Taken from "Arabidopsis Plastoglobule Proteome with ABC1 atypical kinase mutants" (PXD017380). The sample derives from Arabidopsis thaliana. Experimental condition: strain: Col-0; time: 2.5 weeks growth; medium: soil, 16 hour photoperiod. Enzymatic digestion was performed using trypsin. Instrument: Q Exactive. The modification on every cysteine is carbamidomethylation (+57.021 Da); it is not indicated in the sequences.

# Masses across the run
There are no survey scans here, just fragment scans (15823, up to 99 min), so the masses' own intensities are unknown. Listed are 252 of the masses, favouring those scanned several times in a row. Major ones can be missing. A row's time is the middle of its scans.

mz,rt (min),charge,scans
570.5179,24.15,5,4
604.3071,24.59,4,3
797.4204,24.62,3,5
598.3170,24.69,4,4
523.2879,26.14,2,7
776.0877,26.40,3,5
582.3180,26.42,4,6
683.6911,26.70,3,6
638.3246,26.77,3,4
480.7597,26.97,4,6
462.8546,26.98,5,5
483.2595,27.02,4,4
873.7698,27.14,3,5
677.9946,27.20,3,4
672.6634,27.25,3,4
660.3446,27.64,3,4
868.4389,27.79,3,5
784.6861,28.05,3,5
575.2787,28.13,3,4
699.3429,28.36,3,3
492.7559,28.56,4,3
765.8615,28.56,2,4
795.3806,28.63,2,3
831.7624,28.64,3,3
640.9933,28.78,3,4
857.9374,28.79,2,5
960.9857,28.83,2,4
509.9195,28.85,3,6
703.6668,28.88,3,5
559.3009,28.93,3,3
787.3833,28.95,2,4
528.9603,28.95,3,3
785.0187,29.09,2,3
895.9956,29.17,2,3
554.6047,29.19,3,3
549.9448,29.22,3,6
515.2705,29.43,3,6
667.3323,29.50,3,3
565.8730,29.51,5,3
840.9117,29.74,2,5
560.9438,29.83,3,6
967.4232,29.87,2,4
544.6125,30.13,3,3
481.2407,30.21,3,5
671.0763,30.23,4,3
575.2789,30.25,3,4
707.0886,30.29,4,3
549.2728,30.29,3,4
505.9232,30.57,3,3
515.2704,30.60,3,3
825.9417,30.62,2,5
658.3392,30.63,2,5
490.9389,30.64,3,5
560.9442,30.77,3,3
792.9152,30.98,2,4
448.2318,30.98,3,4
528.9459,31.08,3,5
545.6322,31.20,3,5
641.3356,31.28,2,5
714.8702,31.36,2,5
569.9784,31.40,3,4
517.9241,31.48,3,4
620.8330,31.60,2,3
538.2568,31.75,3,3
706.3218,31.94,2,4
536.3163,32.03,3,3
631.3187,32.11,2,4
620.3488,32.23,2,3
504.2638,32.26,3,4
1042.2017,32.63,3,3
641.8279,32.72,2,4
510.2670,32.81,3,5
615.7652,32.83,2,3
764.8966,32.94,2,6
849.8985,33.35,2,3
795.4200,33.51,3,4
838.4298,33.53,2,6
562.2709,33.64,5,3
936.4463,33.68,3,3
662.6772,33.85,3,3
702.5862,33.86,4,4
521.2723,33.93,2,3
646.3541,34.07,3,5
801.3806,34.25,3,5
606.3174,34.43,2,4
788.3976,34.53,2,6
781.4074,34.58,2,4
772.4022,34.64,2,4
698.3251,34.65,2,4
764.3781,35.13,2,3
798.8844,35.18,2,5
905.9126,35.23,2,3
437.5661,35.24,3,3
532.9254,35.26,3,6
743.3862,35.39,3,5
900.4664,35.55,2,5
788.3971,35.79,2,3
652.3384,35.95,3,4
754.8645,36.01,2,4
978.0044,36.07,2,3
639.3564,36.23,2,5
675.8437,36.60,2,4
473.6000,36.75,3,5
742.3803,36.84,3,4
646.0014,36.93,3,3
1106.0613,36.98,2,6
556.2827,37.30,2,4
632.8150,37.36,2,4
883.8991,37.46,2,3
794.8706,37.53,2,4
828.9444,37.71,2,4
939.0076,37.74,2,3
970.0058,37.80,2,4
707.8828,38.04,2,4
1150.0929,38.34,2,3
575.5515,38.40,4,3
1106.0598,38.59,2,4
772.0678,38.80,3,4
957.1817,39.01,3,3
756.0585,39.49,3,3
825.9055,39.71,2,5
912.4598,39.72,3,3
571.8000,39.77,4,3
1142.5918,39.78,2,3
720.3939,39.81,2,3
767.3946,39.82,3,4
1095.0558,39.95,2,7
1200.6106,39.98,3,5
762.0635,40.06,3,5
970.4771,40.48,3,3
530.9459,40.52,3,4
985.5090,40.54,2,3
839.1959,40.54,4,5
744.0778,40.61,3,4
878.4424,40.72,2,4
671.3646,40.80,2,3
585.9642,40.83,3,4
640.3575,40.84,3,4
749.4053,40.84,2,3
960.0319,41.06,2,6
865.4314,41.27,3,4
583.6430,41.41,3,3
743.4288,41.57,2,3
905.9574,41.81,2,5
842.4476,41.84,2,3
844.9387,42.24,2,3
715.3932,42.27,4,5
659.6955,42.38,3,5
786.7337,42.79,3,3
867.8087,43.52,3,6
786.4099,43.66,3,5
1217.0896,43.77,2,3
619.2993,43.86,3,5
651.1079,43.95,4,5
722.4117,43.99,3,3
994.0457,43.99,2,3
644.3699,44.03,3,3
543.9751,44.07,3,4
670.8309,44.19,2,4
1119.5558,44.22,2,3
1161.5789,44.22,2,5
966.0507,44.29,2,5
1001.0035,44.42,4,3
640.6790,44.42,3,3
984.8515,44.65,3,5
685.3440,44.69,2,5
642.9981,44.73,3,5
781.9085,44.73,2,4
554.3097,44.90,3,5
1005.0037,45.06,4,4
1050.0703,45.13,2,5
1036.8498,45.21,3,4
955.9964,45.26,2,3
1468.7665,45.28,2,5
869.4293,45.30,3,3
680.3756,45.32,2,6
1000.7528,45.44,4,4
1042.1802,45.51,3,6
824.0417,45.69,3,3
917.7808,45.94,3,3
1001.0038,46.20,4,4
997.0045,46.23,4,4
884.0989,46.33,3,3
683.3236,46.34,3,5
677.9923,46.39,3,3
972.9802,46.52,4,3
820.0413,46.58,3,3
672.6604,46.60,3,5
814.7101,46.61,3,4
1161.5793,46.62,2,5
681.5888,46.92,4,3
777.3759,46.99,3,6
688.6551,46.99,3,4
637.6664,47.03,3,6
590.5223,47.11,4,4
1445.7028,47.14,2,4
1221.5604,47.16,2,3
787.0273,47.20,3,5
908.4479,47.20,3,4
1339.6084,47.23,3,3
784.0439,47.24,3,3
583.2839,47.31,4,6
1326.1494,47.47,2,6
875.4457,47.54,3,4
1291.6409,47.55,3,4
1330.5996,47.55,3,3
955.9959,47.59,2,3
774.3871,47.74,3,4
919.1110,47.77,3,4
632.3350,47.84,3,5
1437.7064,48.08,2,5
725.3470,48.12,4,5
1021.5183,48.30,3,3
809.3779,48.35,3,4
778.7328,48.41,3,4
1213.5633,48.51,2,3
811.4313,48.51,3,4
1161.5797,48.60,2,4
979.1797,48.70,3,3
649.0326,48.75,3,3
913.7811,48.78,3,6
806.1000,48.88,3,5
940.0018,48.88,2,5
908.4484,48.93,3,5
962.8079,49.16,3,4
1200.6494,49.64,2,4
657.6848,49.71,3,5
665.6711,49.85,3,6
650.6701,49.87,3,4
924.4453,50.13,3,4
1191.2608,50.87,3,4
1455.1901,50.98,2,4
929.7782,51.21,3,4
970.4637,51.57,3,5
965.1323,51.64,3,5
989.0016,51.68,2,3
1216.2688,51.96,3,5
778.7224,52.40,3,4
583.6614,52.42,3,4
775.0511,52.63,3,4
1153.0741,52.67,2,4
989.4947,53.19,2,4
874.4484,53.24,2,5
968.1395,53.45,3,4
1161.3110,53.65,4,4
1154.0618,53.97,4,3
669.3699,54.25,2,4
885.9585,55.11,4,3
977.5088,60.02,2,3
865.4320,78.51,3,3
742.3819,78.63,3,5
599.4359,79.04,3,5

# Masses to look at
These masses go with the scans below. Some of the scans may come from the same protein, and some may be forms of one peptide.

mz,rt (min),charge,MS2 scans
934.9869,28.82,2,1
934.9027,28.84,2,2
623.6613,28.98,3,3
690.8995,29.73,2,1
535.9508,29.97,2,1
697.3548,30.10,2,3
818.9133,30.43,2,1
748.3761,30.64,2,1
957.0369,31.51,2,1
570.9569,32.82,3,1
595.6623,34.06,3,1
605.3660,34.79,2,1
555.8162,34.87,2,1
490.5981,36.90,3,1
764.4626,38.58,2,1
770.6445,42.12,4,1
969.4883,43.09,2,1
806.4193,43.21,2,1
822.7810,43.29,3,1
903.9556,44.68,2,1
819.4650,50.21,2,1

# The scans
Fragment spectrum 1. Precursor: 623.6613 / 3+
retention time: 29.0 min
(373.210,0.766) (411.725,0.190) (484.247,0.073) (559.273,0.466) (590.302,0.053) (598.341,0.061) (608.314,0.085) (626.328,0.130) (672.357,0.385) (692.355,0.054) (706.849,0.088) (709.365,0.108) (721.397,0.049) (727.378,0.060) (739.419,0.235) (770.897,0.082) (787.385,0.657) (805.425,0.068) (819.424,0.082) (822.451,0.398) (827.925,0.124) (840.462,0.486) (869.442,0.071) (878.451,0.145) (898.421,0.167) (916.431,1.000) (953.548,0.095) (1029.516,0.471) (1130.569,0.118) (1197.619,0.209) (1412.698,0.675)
Potential peptides: {"LTNKPNATIEDLGEPEK": "very strong"}
Annotated peaks:
y3 +PEK 373.210
y5 +GE 559.273
y6 +L 672.357
y7 +D 787.385
y8 +E 916.431
y9 +I 1029.516
y10 +T 1130.569
y13 +PNA 1412.698
y13(2+) 706.849
y14(2+) +K 770.897
y15(2+) +N 827.925
y16(2+) +T 878.451
b7 739.419
b8 +T 840.462
b9 +I 953.548
b11 +ED 1197.619
y4-H2O 484.247
y8-H2O 898.421
y15-NH3(2+) 819.424
y16-H2O(2+) 869.442
b7-H2O 721.397
b8-H2O 822.451
b8-H2O(2+) 411.725
b11-H2O(2+) 590.302

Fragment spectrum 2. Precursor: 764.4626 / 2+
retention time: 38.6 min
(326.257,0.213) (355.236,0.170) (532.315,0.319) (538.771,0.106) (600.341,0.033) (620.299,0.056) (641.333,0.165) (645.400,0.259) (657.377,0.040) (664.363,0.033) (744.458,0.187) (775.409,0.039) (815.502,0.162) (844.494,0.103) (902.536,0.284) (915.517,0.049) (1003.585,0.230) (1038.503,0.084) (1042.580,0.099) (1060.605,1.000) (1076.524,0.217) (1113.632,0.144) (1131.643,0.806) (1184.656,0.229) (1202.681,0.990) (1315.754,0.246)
Potential peptides: {"VLIAAGTSAVIGQLSK": "very strong"}
Annotated peaks:
y5 532.315
y6 +I 645.400
y7 +V 744.458
y8 +A 815.502
y9 +S 902.536
y10 +T 1003.585
y11 +G 1060.605
y12 +A 1131.643
y13 +A 1202.681
y14 +I 1315.754
y12-H2O 1113.632

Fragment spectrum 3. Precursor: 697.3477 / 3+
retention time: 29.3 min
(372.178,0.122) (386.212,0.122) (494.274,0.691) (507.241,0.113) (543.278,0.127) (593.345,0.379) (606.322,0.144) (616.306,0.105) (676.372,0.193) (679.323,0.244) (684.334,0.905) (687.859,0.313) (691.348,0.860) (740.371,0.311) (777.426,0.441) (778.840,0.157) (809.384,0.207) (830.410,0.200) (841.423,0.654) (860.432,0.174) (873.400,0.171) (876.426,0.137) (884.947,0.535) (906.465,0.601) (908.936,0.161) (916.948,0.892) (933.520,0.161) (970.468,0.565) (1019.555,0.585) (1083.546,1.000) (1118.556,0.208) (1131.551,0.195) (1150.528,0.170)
Potential peptides: {"EKNNTEYKLETM[+15.9949]VGVYR": "very strong"}
Annotated peaks:
y4 494.274
y5 +V 593.345
y6 +M[+15.9949] 740.371
y7 +T 841.423
y8 +E 970.468
y9 +L 1083.546
y10(2+) +K 606.322
y11(2+) +Y 687.859
y15(2+) 916.948
y7-CH4SO 777.426
y8-CH4SO 906.465
y9-CH4SO 1019.555
y15-CH4SO(2+) 884.947
b10-H2O(2+) 616.306
parent-H2O(3+) 691.348

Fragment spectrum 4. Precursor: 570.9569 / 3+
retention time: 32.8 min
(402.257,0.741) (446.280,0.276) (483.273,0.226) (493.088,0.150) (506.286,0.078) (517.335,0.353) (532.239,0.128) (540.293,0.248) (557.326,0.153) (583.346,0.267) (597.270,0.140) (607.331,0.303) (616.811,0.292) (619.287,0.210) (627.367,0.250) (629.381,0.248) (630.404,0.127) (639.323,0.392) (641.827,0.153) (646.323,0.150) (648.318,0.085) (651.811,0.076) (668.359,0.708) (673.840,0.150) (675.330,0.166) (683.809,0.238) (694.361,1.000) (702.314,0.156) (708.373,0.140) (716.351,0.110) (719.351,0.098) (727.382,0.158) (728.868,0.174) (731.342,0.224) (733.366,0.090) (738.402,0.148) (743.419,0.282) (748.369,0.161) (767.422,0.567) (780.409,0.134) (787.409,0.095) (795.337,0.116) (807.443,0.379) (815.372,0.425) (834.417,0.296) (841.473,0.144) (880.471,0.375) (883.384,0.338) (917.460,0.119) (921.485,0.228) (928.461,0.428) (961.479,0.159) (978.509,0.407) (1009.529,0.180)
Potential peptides: {"HVVFGQVIEGM[+15.9949]EVVK plus an aluminium ion in place of three protons (+23.958 Da), site not determined": "strong"}
Annotated peaks:
y6 702.314
y14(2+) 787.409
b4 483.273
b5 +G 540.293
b6 +Q 668.359
b7 +V 767.422
b9 +IE 1009.529
b12(2+) +GM[+15.9949]E[+23.9581] 683.809
y13-H2O(2+) 728.868

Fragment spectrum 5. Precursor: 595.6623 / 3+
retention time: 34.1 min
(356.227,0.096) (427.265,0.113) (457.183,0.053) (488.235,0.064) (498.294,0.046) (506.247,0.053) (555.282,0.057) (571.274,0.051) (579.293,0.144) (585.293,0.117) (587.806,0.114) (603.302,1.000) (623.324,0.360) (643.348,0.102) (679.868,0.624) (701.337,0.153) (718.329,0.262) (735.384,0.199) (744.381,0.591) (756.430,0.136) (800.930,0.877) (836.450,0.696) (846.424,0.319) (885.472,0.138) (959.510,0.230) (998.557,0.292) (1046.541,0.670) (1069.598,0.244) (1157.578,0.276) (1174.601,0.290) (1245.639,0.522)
Potential peptides: {"IALELAQSLKDPTEEK": "very strong"}
Annotated peaks:
y4 506.247
y5 +P 603.302
y6 +D 718.329
y7 +K 846.424
y8 +L 959.510
y9 +S 1046.541
y10 +Q 1174.601
y10(2+) 587.806
y11 +A 1245.639
y11(2+) 623.324
y12(2+) +L 679.868
y13(2+) +E 744.381
y14(2+) +L 800.930
y15(2+) +A 836.450
y4-H2O 488.235
y5-H2O 585.293
y10-NH3 1157.578
y10-NH3(2+) 579.293
y13-H2O(2+) 735.384

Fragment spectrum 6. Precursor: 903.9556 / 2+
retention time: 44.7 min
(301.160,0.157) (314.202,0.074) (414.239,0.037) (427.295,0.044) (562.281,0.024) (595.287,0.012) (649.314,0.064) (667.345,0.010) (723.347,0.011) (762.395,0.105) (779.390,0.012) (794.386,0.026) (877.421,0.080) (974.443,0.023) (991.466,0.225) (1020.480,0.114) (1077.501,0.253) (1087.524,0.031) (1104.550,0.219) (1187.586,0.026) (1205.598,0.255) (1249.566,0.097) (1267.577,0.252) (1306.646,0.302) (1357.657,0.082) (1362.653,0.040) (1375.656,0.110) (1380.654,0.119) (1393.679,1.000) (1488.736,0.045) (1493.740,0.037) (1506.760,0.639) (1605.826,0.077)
Potential peptides: {"NSVISTTLNDLSNWSR": "very strong"}
Annotated peaks:
y4 562.281
y5 +S 649.314
y6 +L 762.395
y7 +D 877.421
y8 +N 991.466
y9 +L 1104.550
y10 +T 1205.598
y11 +T 1306.646
y12 +S 1393.679
y13 +I 1506.760
y14 +V 1605.826
b4 414.239
y8-NH3 974.443
y9-NH3 1087.524
y10-H2O 1187.586

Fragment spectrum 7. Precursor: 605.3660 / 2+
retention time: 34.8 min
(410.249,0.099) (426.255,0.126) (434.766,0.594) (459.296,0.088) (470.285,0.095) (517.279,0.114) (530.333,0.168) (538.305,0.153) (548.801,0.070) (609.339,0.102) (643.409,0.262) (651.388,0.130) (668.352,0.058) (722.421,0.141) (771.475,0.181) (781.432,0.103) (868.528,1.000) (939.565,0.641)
Potential peptides: {"ILDPQLEILR": "strong"}
Annotated peaks:
y4 530.333
y5 +L 643.409
y6 +Q 771.475
y7 +P 868.528
y7(2+) 434.766
y7-NH3(2+) 426.255

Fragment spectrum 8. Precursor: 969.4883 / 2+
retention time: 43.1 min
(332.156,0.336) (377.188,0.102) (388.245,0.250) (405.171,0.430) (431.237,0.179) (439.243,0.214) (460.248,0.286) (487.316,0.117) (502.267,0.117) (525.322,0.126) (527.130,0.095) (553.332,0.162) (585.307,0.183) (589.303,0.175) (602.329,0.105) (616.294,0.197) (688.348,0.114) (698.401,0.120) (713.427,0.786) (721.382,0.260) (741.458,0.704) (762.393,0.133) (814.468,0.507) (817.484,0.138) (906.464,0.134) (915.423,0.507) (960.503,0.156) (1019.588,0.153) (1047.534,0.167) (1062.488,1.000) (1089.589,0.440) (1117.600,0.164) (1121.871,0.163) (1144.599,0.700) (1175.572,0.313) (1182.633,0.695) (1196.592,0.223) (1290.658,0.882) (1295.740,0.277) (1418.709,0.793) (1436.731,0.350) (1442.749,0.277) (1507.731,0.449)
Potential peptides: none found

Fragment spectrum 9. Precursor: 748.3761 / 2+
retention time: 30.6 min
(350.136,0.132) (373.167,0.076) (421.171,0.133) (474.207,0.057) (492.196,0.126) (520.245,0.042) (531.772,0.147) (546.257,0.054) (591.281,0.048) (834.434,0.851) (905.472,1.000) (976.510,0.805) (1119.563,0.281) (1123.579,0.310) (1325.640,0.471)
Potential peptides: {"AVSDFAASPSTSISR": "strong"}
Annotated peaks:
y8 834.434
y9 +A 905.472
y10 +A 976.510
y11 +F 1123.579
y13 +SD 1325.640
b5 520.245
b6 +A 591.281
int. SDF 350.136
int. SDFA 421.171

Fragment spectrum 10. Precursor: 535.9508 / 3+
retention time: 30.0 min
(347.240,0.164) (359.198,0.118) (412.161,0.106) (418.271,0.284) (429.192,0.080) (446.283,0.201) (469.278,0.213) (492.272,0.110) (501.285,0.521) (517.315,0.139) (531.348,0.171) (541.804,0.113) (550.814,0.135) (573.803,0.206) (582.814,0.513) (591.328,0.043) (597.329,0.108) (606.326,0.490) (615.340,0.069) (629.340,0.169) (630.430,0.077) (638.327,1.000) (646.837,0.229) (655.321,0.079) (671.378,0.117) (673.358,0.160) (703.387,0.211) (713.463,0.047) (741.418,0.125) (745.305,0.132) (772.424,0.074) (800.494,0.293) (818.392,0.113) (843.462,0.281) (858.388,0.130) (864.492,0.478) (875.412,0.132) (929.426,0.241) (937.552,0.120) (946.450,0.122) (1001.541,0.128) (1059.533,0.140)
Potential peptides: {"EAIQYHSM[+15.9949]VLAISK": "very strong"}
Annotated peaks:
y4 418.271
y5 +L 531.348
y6 +V 630.430
y8 +SM[+15.9949] 864.492
y9 +H 1001.541
y9(2+) 501.285
y10(2+) +Y 582.814
y11(2+) +Q 646.837
y12(2+) +I 703.387
y7-CH4SO 713.463
y8-CH4SO 800.494
y9-CH4SO 937.552
y9-H2O(2+) 492.272
y10-CH4SO(2+) 550.814
y10-H2O(2+) 573.803
y11-NH3(2+) 638.327
int. QYH 429.192

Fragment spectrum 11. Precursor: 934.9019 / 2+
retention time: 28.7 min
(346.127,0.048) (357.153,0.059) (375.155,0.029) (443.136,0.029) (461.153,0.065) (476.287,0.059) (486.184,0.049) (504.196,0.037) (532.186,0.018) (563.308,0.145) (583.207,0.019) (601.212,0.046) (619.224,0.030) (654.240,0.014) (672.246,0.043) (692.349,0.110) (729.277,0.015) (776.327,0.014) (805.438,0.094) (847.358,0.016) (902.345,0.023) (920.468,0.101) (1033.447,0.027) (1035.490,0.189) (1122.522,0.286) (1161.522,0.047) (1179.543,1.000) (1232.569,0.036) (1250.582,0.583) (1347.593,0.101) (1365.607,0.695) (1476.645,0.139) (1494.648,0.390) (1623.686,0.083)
Potential peptides: {"SASEEDAGSDDLESSEIK": "very strong"}
Annotated peaks:
y5 563.308
y6 +E 692.349
y7 +L 805.438
y8 +D 920.468
y9 +D 1035.490
y10 +S 1122.522
y11 +G 1179.543
y12 +A 1250.582
y13 +D 1365.607
y14 +E 1494.648
y15 +E 1623.686
b4 375.155
b5 +E 504.196
b6 +D 619.224
y11-H2O 1161.522
y12-H2O 1232.569
y13-H2O 1347.593
y14-H2O 1476.645
y16-NH3(2+) 847.358
b5-H2O 486.184
b6-H2O 601.212
b7-H2O 672.246
b8-H2O 729.277
int. SEE 346.127
int. SEED 461.153

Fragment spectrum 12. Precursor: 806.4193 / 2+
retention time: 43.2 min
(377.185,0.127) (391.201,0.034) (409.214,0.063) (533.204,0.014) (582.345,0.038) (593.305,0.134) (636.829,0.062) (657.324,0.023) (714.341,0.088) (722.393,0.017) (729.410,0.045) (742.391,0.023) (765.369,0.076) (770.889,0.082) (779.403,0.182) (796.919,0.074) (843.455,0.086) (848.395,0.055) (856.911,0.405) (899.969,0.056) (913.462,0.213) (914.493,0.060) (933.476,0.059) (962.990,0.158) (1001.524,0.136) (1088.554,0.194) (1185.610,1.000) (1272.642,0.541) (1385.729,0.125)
Potential peptides: {"EPISPSSANFFLFR": "very strong"}
Annotated peaks:
y4 582.345
y5 +F 729.410
y6 +N 843.455
y7 +A 914.493
y8 +S 1001.524
y9 +S 1088.554
y10 +P 1185.610
y10(2+) 593.305
y11 +S 1272.642
y11(2+) 636.829
y12 +I 1385.729
b4-H2O 409.214

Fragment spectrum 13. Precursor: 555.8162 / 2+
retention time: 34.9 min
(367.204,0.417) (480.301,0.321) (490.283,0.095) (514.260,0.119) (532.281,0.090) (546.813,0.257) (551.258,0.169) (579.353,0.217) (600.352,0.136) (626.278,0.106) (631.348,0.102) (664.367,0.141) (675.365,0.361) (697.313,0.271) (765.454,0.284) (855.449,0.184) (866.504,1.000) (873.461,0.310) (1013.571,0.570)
Potential peptides: {"PFTSVVLYGK": "very strong"}
Annotated peaks:
y3 +YGK 367.204
y5 +VL 579.353
y7 +SV 765.454
y8 +T 866.504
y9 +F 1013.571
b5 532.281
b6 +V 631.348
parent-H2O(2+) 546.813

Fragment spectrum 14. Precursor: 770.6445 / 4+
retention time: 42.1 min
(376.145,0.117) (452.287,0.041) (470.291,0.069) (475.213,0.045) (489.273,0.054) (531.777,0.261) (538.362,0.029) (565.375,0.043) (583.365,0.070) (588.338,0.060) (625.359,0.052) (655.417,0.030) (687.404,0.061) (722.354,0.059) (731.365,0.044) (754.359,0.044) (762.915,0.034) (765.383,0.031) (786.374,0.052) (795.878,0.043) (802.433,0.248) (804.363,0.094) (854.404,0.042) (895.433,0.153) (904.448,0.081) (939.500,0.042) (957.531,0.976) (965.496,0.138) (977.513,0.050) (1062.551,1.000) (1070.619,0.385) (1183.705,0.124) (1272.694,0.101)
Potential peptides: {"GPKPGFM[+15.9949]VEGM[+15.9949]TLETVTPIPYDVVNDLK": "strong"}
Annotated peaks:
y4 489.273
y5 +V 588.338
y6 +V 687.404
y7 +D 802.433
y8 +Y 965.496
y9 +P 1062.551
y9(2+) 531.777
y11 +PI 1272.694
b7 731.365
b15(2+) 804.363
b17(2+) +VT 904.448
b17-H2O(2+) 895.433

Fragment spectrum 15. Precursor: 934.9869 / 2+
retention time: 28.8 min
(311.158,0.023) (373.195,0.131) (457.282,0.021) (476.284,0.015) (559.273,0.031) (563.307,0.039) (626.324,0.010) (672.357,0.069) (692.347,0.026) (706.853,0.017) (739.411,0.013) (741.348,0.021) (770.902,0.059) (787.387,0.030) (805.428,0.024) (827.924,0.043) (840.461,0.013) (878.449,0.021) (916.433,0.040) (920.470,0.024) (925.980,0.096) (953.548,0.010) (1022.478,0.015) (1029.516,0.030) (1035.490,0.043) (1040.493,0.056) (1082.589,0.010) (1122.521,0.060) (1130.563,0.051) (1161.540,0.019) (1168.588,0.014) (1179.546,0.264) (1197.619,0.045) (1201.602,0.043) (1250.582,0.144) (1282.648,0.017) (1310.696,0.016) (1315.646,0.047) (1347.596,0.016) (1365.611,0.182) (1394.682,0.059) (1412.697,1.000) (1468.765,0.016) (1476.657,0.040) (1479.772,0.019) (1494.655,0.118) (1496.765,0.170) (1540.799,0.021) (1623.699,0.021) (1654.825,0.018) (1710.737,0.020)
The same neutral mass as scan 1, in a different charge state and at about the same time. The peaks in common include scan 1's y8, y9, y10, y13, y13(2+), y14(2+), y15(2+) and y16(2+).
Potential peptides: {"LTNKPNATIEDLGEPEK": "very strong"}
Annotated peaks:
y5 559.273
y6 +L 672.357
y7 +D 787.387
y8 +E 916.433
y9 +I 1029.516
y10 +T 1130.563
y11 +A 1201.602
y12 +N 1315.646
y13 +P 1412.697
y13(2+) 706.853
y14 +K 1540.799
y14(2+) 770.902
y15 +N 1654.825
y15(2+) 827.924
y16(2+) +T 878.449
b4 457.282
b7 +PNA 739.411
b8 +T 840.461
b9 +I 953.548
b10 +E 1082.589
b11 +D 1197.619
b12 +L 1310.696
b14 +GE 1496.765
y13-H2O 1394.682
a14 1468.765
parent-H2O(2+) 925.980
Probable co-eluting peptide: SASEEDAGSDDLESSEIK, 2+, precursor 934.90. Ions: y5 563.307, y6 692.347, y9 1035.490, y10 1122.521, y11 1179.546, y12 1250.582, y13 1365.611, y14 1494.655, y15 1623.699, y16 1710.737

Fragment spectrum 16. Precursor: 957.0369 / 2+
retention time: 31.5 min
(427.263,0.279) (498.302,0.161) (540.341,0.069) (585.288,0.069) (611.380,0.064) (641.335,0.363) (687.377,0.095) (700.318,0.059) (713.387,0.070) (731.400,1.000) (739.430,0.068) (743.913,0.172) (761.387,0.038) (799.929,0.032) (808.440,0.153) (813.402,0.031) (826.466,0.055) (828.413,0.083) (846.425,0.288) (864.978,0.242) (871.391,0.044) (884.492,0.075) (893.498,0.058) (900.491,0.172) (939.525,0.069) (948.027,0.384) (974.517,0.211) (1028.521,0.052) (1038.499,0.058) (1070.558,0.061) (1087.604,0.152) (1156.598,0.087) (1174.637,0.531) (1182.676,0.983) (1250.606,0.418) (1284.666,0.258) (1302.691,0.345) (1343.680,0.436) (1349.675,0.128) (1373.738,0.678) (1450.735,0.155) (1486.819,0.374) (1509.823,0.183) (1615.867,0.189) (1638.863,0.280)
Relative to scan 5, this peptide measures about 128.09 Da heavier. Shifted by that mass: scan 5's y5 to 731.400 (y6 here), y6 to 846.425 (y7 here), y7 to 974.517 (y8 here), y8 to 1087.604 (y9 here), y9 to 1174.637 (y10 here).
Potential peptides: {"IALELAQSLKDPTEEKK": "very strong"}
Annotated peaks:
y6 731.400
y7 +D 846.425
y8 +K 974.517
y9 +L 1087.604
y10 +S 1174.637
y11 +Q 1302.691
y12 +A 1373.738
y12(2+) 687.377
y13 +L 1486.819
y13(2+) 743.913
y14 +E 1615.867
y14(2+) 808.440
y15(2+) +L 864.978
y16(2+) +A 900.491
b4 427.263
b5 +L 540.341
b6 +A 611.380
b7 +Q 739.430
b8 +S 826.466
b11 +LKD 1182.676
b14 +PTE 1509.823
b15 +E 1638.863
y6-H2O 713.387
y7-H2O 828.413
y11-H2O 1284.666
y14-NH3(2+) 799.929
parent-H2O(2+) 948.027
int. PTEEK 585.288

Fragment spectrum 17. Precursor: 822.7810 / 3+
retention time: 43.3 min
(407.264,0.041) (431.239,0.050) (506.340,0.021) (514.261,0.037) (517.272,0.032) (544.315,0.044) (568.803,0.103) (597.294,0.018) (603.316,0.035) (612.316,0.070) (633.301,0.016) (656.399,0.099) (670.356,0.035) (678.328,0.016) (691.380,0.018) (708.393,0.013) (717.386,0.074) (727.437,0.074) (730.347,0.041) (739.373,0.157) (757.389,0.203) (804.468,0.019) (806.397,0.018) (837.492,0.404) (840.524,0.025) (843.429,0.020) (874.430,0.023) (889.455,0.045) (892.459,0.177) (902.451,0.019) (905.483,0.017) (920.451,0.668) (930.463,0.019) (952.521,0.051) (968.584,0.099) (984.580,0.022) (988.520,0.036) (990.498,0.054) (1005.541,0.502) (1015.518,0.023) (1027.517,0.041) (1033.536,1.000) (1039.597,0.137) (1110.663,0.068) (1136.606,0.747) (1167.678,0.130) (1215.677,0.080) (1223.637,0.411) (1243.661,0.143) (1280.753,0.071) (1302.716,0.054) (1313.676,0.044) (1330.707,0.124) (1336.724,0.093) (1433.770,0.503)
Potential peptides: {"REVEVGSYLPLSPSDPSFVLFK": "strong"}
Annotated peaks:
y3 +LFK 407.264
y4 +V 506.340
y7 +PSF 837.492
y8 +D 952.521
y10 +PS 1136.606
y10(2+) 568.803
y11 +S 1223.637
y11(2+) 612.316
y12 +L 1336.724
y13 +P 1433.770
y13(2+) 717.386
b4 514.261
b6 +VG 670.356
b7 +S 757.389
b8 +Y 920.451
b9 +L 1033.536
b9(2+) 517.272
b11 +PL 1243.661
b12 +S 1330.707
y11-H2O(2+) 603.316
y13-H2O(2+) 708.393
b7-H2O 739.373
b8-H2O 902.451
b9-H2O 1015.518
b12-NH3 1313.676
a8 892.459
a9 1005.541
a11 1215.677
a12 1302.716
int. PSFVL 544.315
int. PLSPSD 597.294
int. PSFVLF 691.380

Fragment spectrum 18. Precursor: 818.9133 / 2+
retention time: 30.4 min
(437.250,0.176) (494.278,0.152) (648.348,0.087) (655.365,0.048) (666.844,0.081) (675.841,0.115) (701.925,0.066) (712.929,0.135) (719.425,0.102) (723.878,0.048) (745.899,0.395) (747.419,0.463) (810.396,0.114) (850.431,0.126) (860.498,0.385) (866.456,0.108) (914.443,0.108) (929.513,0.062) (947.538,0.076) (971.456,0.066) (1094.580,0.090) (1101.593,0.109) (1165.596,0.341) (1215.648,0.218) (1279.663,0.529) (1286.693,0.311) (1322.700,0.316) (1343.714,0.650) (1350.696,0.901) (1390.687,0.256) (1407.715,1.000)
Potential peptides: {"LSHVGPGVLSM[+15.9949]ANAGPN": "very strong"}
Annotated peaks:
b4 437.250
b5 +G 494.278
b7 +PG 648.348
b8 +V 747.419
b9 +L 860.498
b10 +S 947.538
b11 +M[+15.9949] 1094.580
b12 +A 1165.596
b13 +N 1279.663
b14 +A 1350.696
b14(2+) 675.841
b15 +G 1407.715
y10-H2O 971.456
b10-H2O 929.513
b13-CH4SO 1215.648
b14-CH4SO 1286.693
b14-H2O(2+) 666.844
b15-CH4SO 1343.714
b15-NH3 1390.687
a8 719.425
a14 1322.700
parent-NH3(2+) 810.396

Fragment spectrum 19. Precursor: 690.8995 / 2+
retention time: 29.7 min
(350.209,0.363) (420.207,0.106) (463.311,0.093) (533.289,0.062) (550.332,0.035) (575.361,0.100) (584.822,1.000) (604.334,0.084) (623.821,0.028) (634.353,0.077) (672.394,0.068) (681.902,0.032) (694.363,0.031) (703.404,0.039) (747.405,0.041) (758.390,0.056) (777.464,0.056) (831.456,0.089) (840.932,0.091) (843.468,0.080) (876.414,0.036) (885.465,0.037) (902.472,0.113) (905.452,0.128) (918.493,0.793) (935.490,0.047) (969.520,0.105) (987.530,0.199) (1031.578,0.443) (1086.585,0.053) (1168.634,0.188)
Potential peptides: {"LVHISQVALGESK": "very strong"}
Annotated peaks:
y4 420.207
y5 +L 533.289
y6 +A 604.334
y7 +V 703.404
y8 +Q 831.456
y9 +S 918.493
y10 +I 1031.578
y11 +H 1168.634
y11(2+) 584.822
y12(2+) +V 634.353
b4 463.311
b5 +S 550.332
b7 +QV 777.464
parent-H2O(2+) 681.902

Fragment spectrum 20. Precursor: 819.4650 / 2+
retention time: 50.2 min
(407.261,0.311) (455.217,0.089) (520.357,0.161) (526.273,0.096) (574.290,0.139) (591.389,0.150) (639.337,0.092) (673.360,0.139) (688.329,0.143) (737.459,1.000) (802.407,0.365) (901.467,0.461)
Potential peptides: {"LDPLEAYVPPVILAQ": "weak"}
Annotated peaks:
y7 737.459
b6 639.337
b7 +Y 802.407
b8 +V 901.467
int. DPLE 455.217
int. PLEAY 574.290
int. PPVILA 591.389
int. PLEAYV 673.360

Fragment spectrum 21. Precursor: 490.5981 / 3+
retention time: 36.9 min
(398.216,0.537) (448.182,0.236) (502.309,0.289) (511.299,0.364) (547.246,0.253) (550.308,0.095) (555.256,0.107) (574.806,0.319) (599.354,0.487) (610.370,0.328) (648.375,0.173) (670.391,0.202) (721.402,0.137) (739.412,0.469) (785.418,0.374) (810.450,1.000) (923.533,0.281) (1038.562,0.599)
Potential peptides: {"VGFQDIAEVIHNK": "very strong"}
Annotated peaks:
y3 +HNK 398.216
y4 +I 511.299
y5 +V 610.370
y6 +E 739.412
y7 +A 810.450
y8 +I 923.533
y9 +D 1038.562
y6-H2O 721.402
y10-H2O(2+) 574.806
int. GFQD 448.182

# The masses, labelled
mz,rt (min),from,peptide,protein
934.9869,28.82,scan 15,LTNKPNATIEDLGEPEK,PPD6
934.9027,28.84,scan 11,SASEEDAGSDDLESSEIK,DUF7880 domain-containing protein (F4IUI9)
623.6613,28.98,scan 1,LTNKPNATIEDLGEPEK,PPD6
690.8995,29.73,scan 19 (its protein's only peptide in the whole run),LVHISQVALGESK,HDT3 (rests on one peptide)
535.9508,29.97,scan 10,EAIQYHSM[+15.9949]VLAISK,FLU
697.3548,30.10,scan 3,EKNNTEYKLETM[+15.9949]VGVYR,RPS7C
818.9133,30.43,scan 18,LSHVGPGVLSM[+15.9949]ANAGPN,PNSL5
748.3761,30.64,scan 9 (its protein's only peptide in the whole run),AVSDFAASPSTSISR,At3g52155 (rests on one peptide)
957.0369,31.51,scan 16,IALELAQSLKDPTEEKK,FLU
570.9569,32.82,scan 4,"HVVFGQVIEGM[+15.9949]EVVK, carrying an aluminium ion in place of three protons (+23.958 Da) at an undetermined site",PNSL5
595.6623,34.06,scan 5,IALELAQSLKDPTEEK,FLU
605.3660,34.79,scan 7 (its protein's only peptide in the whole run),ILDPQLEILR,At4g11700 (rests on one peptide)
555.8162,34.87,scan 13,PFTSVVLYGK,hypothetical protein (A0A7G2ELC8)
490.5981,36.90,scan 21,VGFQDIAEVIHNK,hypothetical protein (A0A7G2ELC8)
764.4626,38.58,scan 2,VLIAAGTSAVIGQLSK,hypothetical protein (A0A7G2ELC8)
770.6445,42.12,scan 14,GPKPGFM[+15.9949]VEGM[+15.9949]TLETVTPIPYDVVNDLK,RPL21A (or a close relative)
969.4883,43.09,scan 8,not assigned,-
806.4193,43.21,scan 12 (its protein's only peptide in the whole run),EPISPSSANFFLFR,ND1 (rests on one peptide)
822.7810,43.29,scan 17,REVEVGSYLPLSPSDPSFVLFK,PPD6
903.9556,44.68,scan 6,NSVISTTLNDLSNWSR,ndhK
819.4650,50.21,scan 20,LDPLEAYVPPVILAQ (uncertain),"DUF7880 domain-containing protein (F4IUI9), if the peptide is right"

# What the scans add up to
- Scans 1, 15 and 17: 2 peptides of PsbP domain-containing protein 6, chloroplastic (PPD6, Q9LXX5). These scans cover residues 68-89 and 159-175 of its 262 residues.
- Scans 2, 13 and 21: 3 peptides of hypothetical protein (AT9943_LOCUS10837, A0A7G2ELC8). These scans cover residues 309-347 of its 996 residues.
- Scans 4 and 18: 2 peptides of Photosynthetic NDH subunit of lumenal location 5, chloroplastic (PNSL5, Q9ASS6). These scans cover residues 179-195 and 215-229 of its 259 residues.
- Scans 5, 10 and 16: 3 peptides of Protein FLUORESCENT IN BLUE LIGHT, chloroplastic (FLU, Q940U6). These scans cover residues 228-244 and 261-274 of its 316 residues.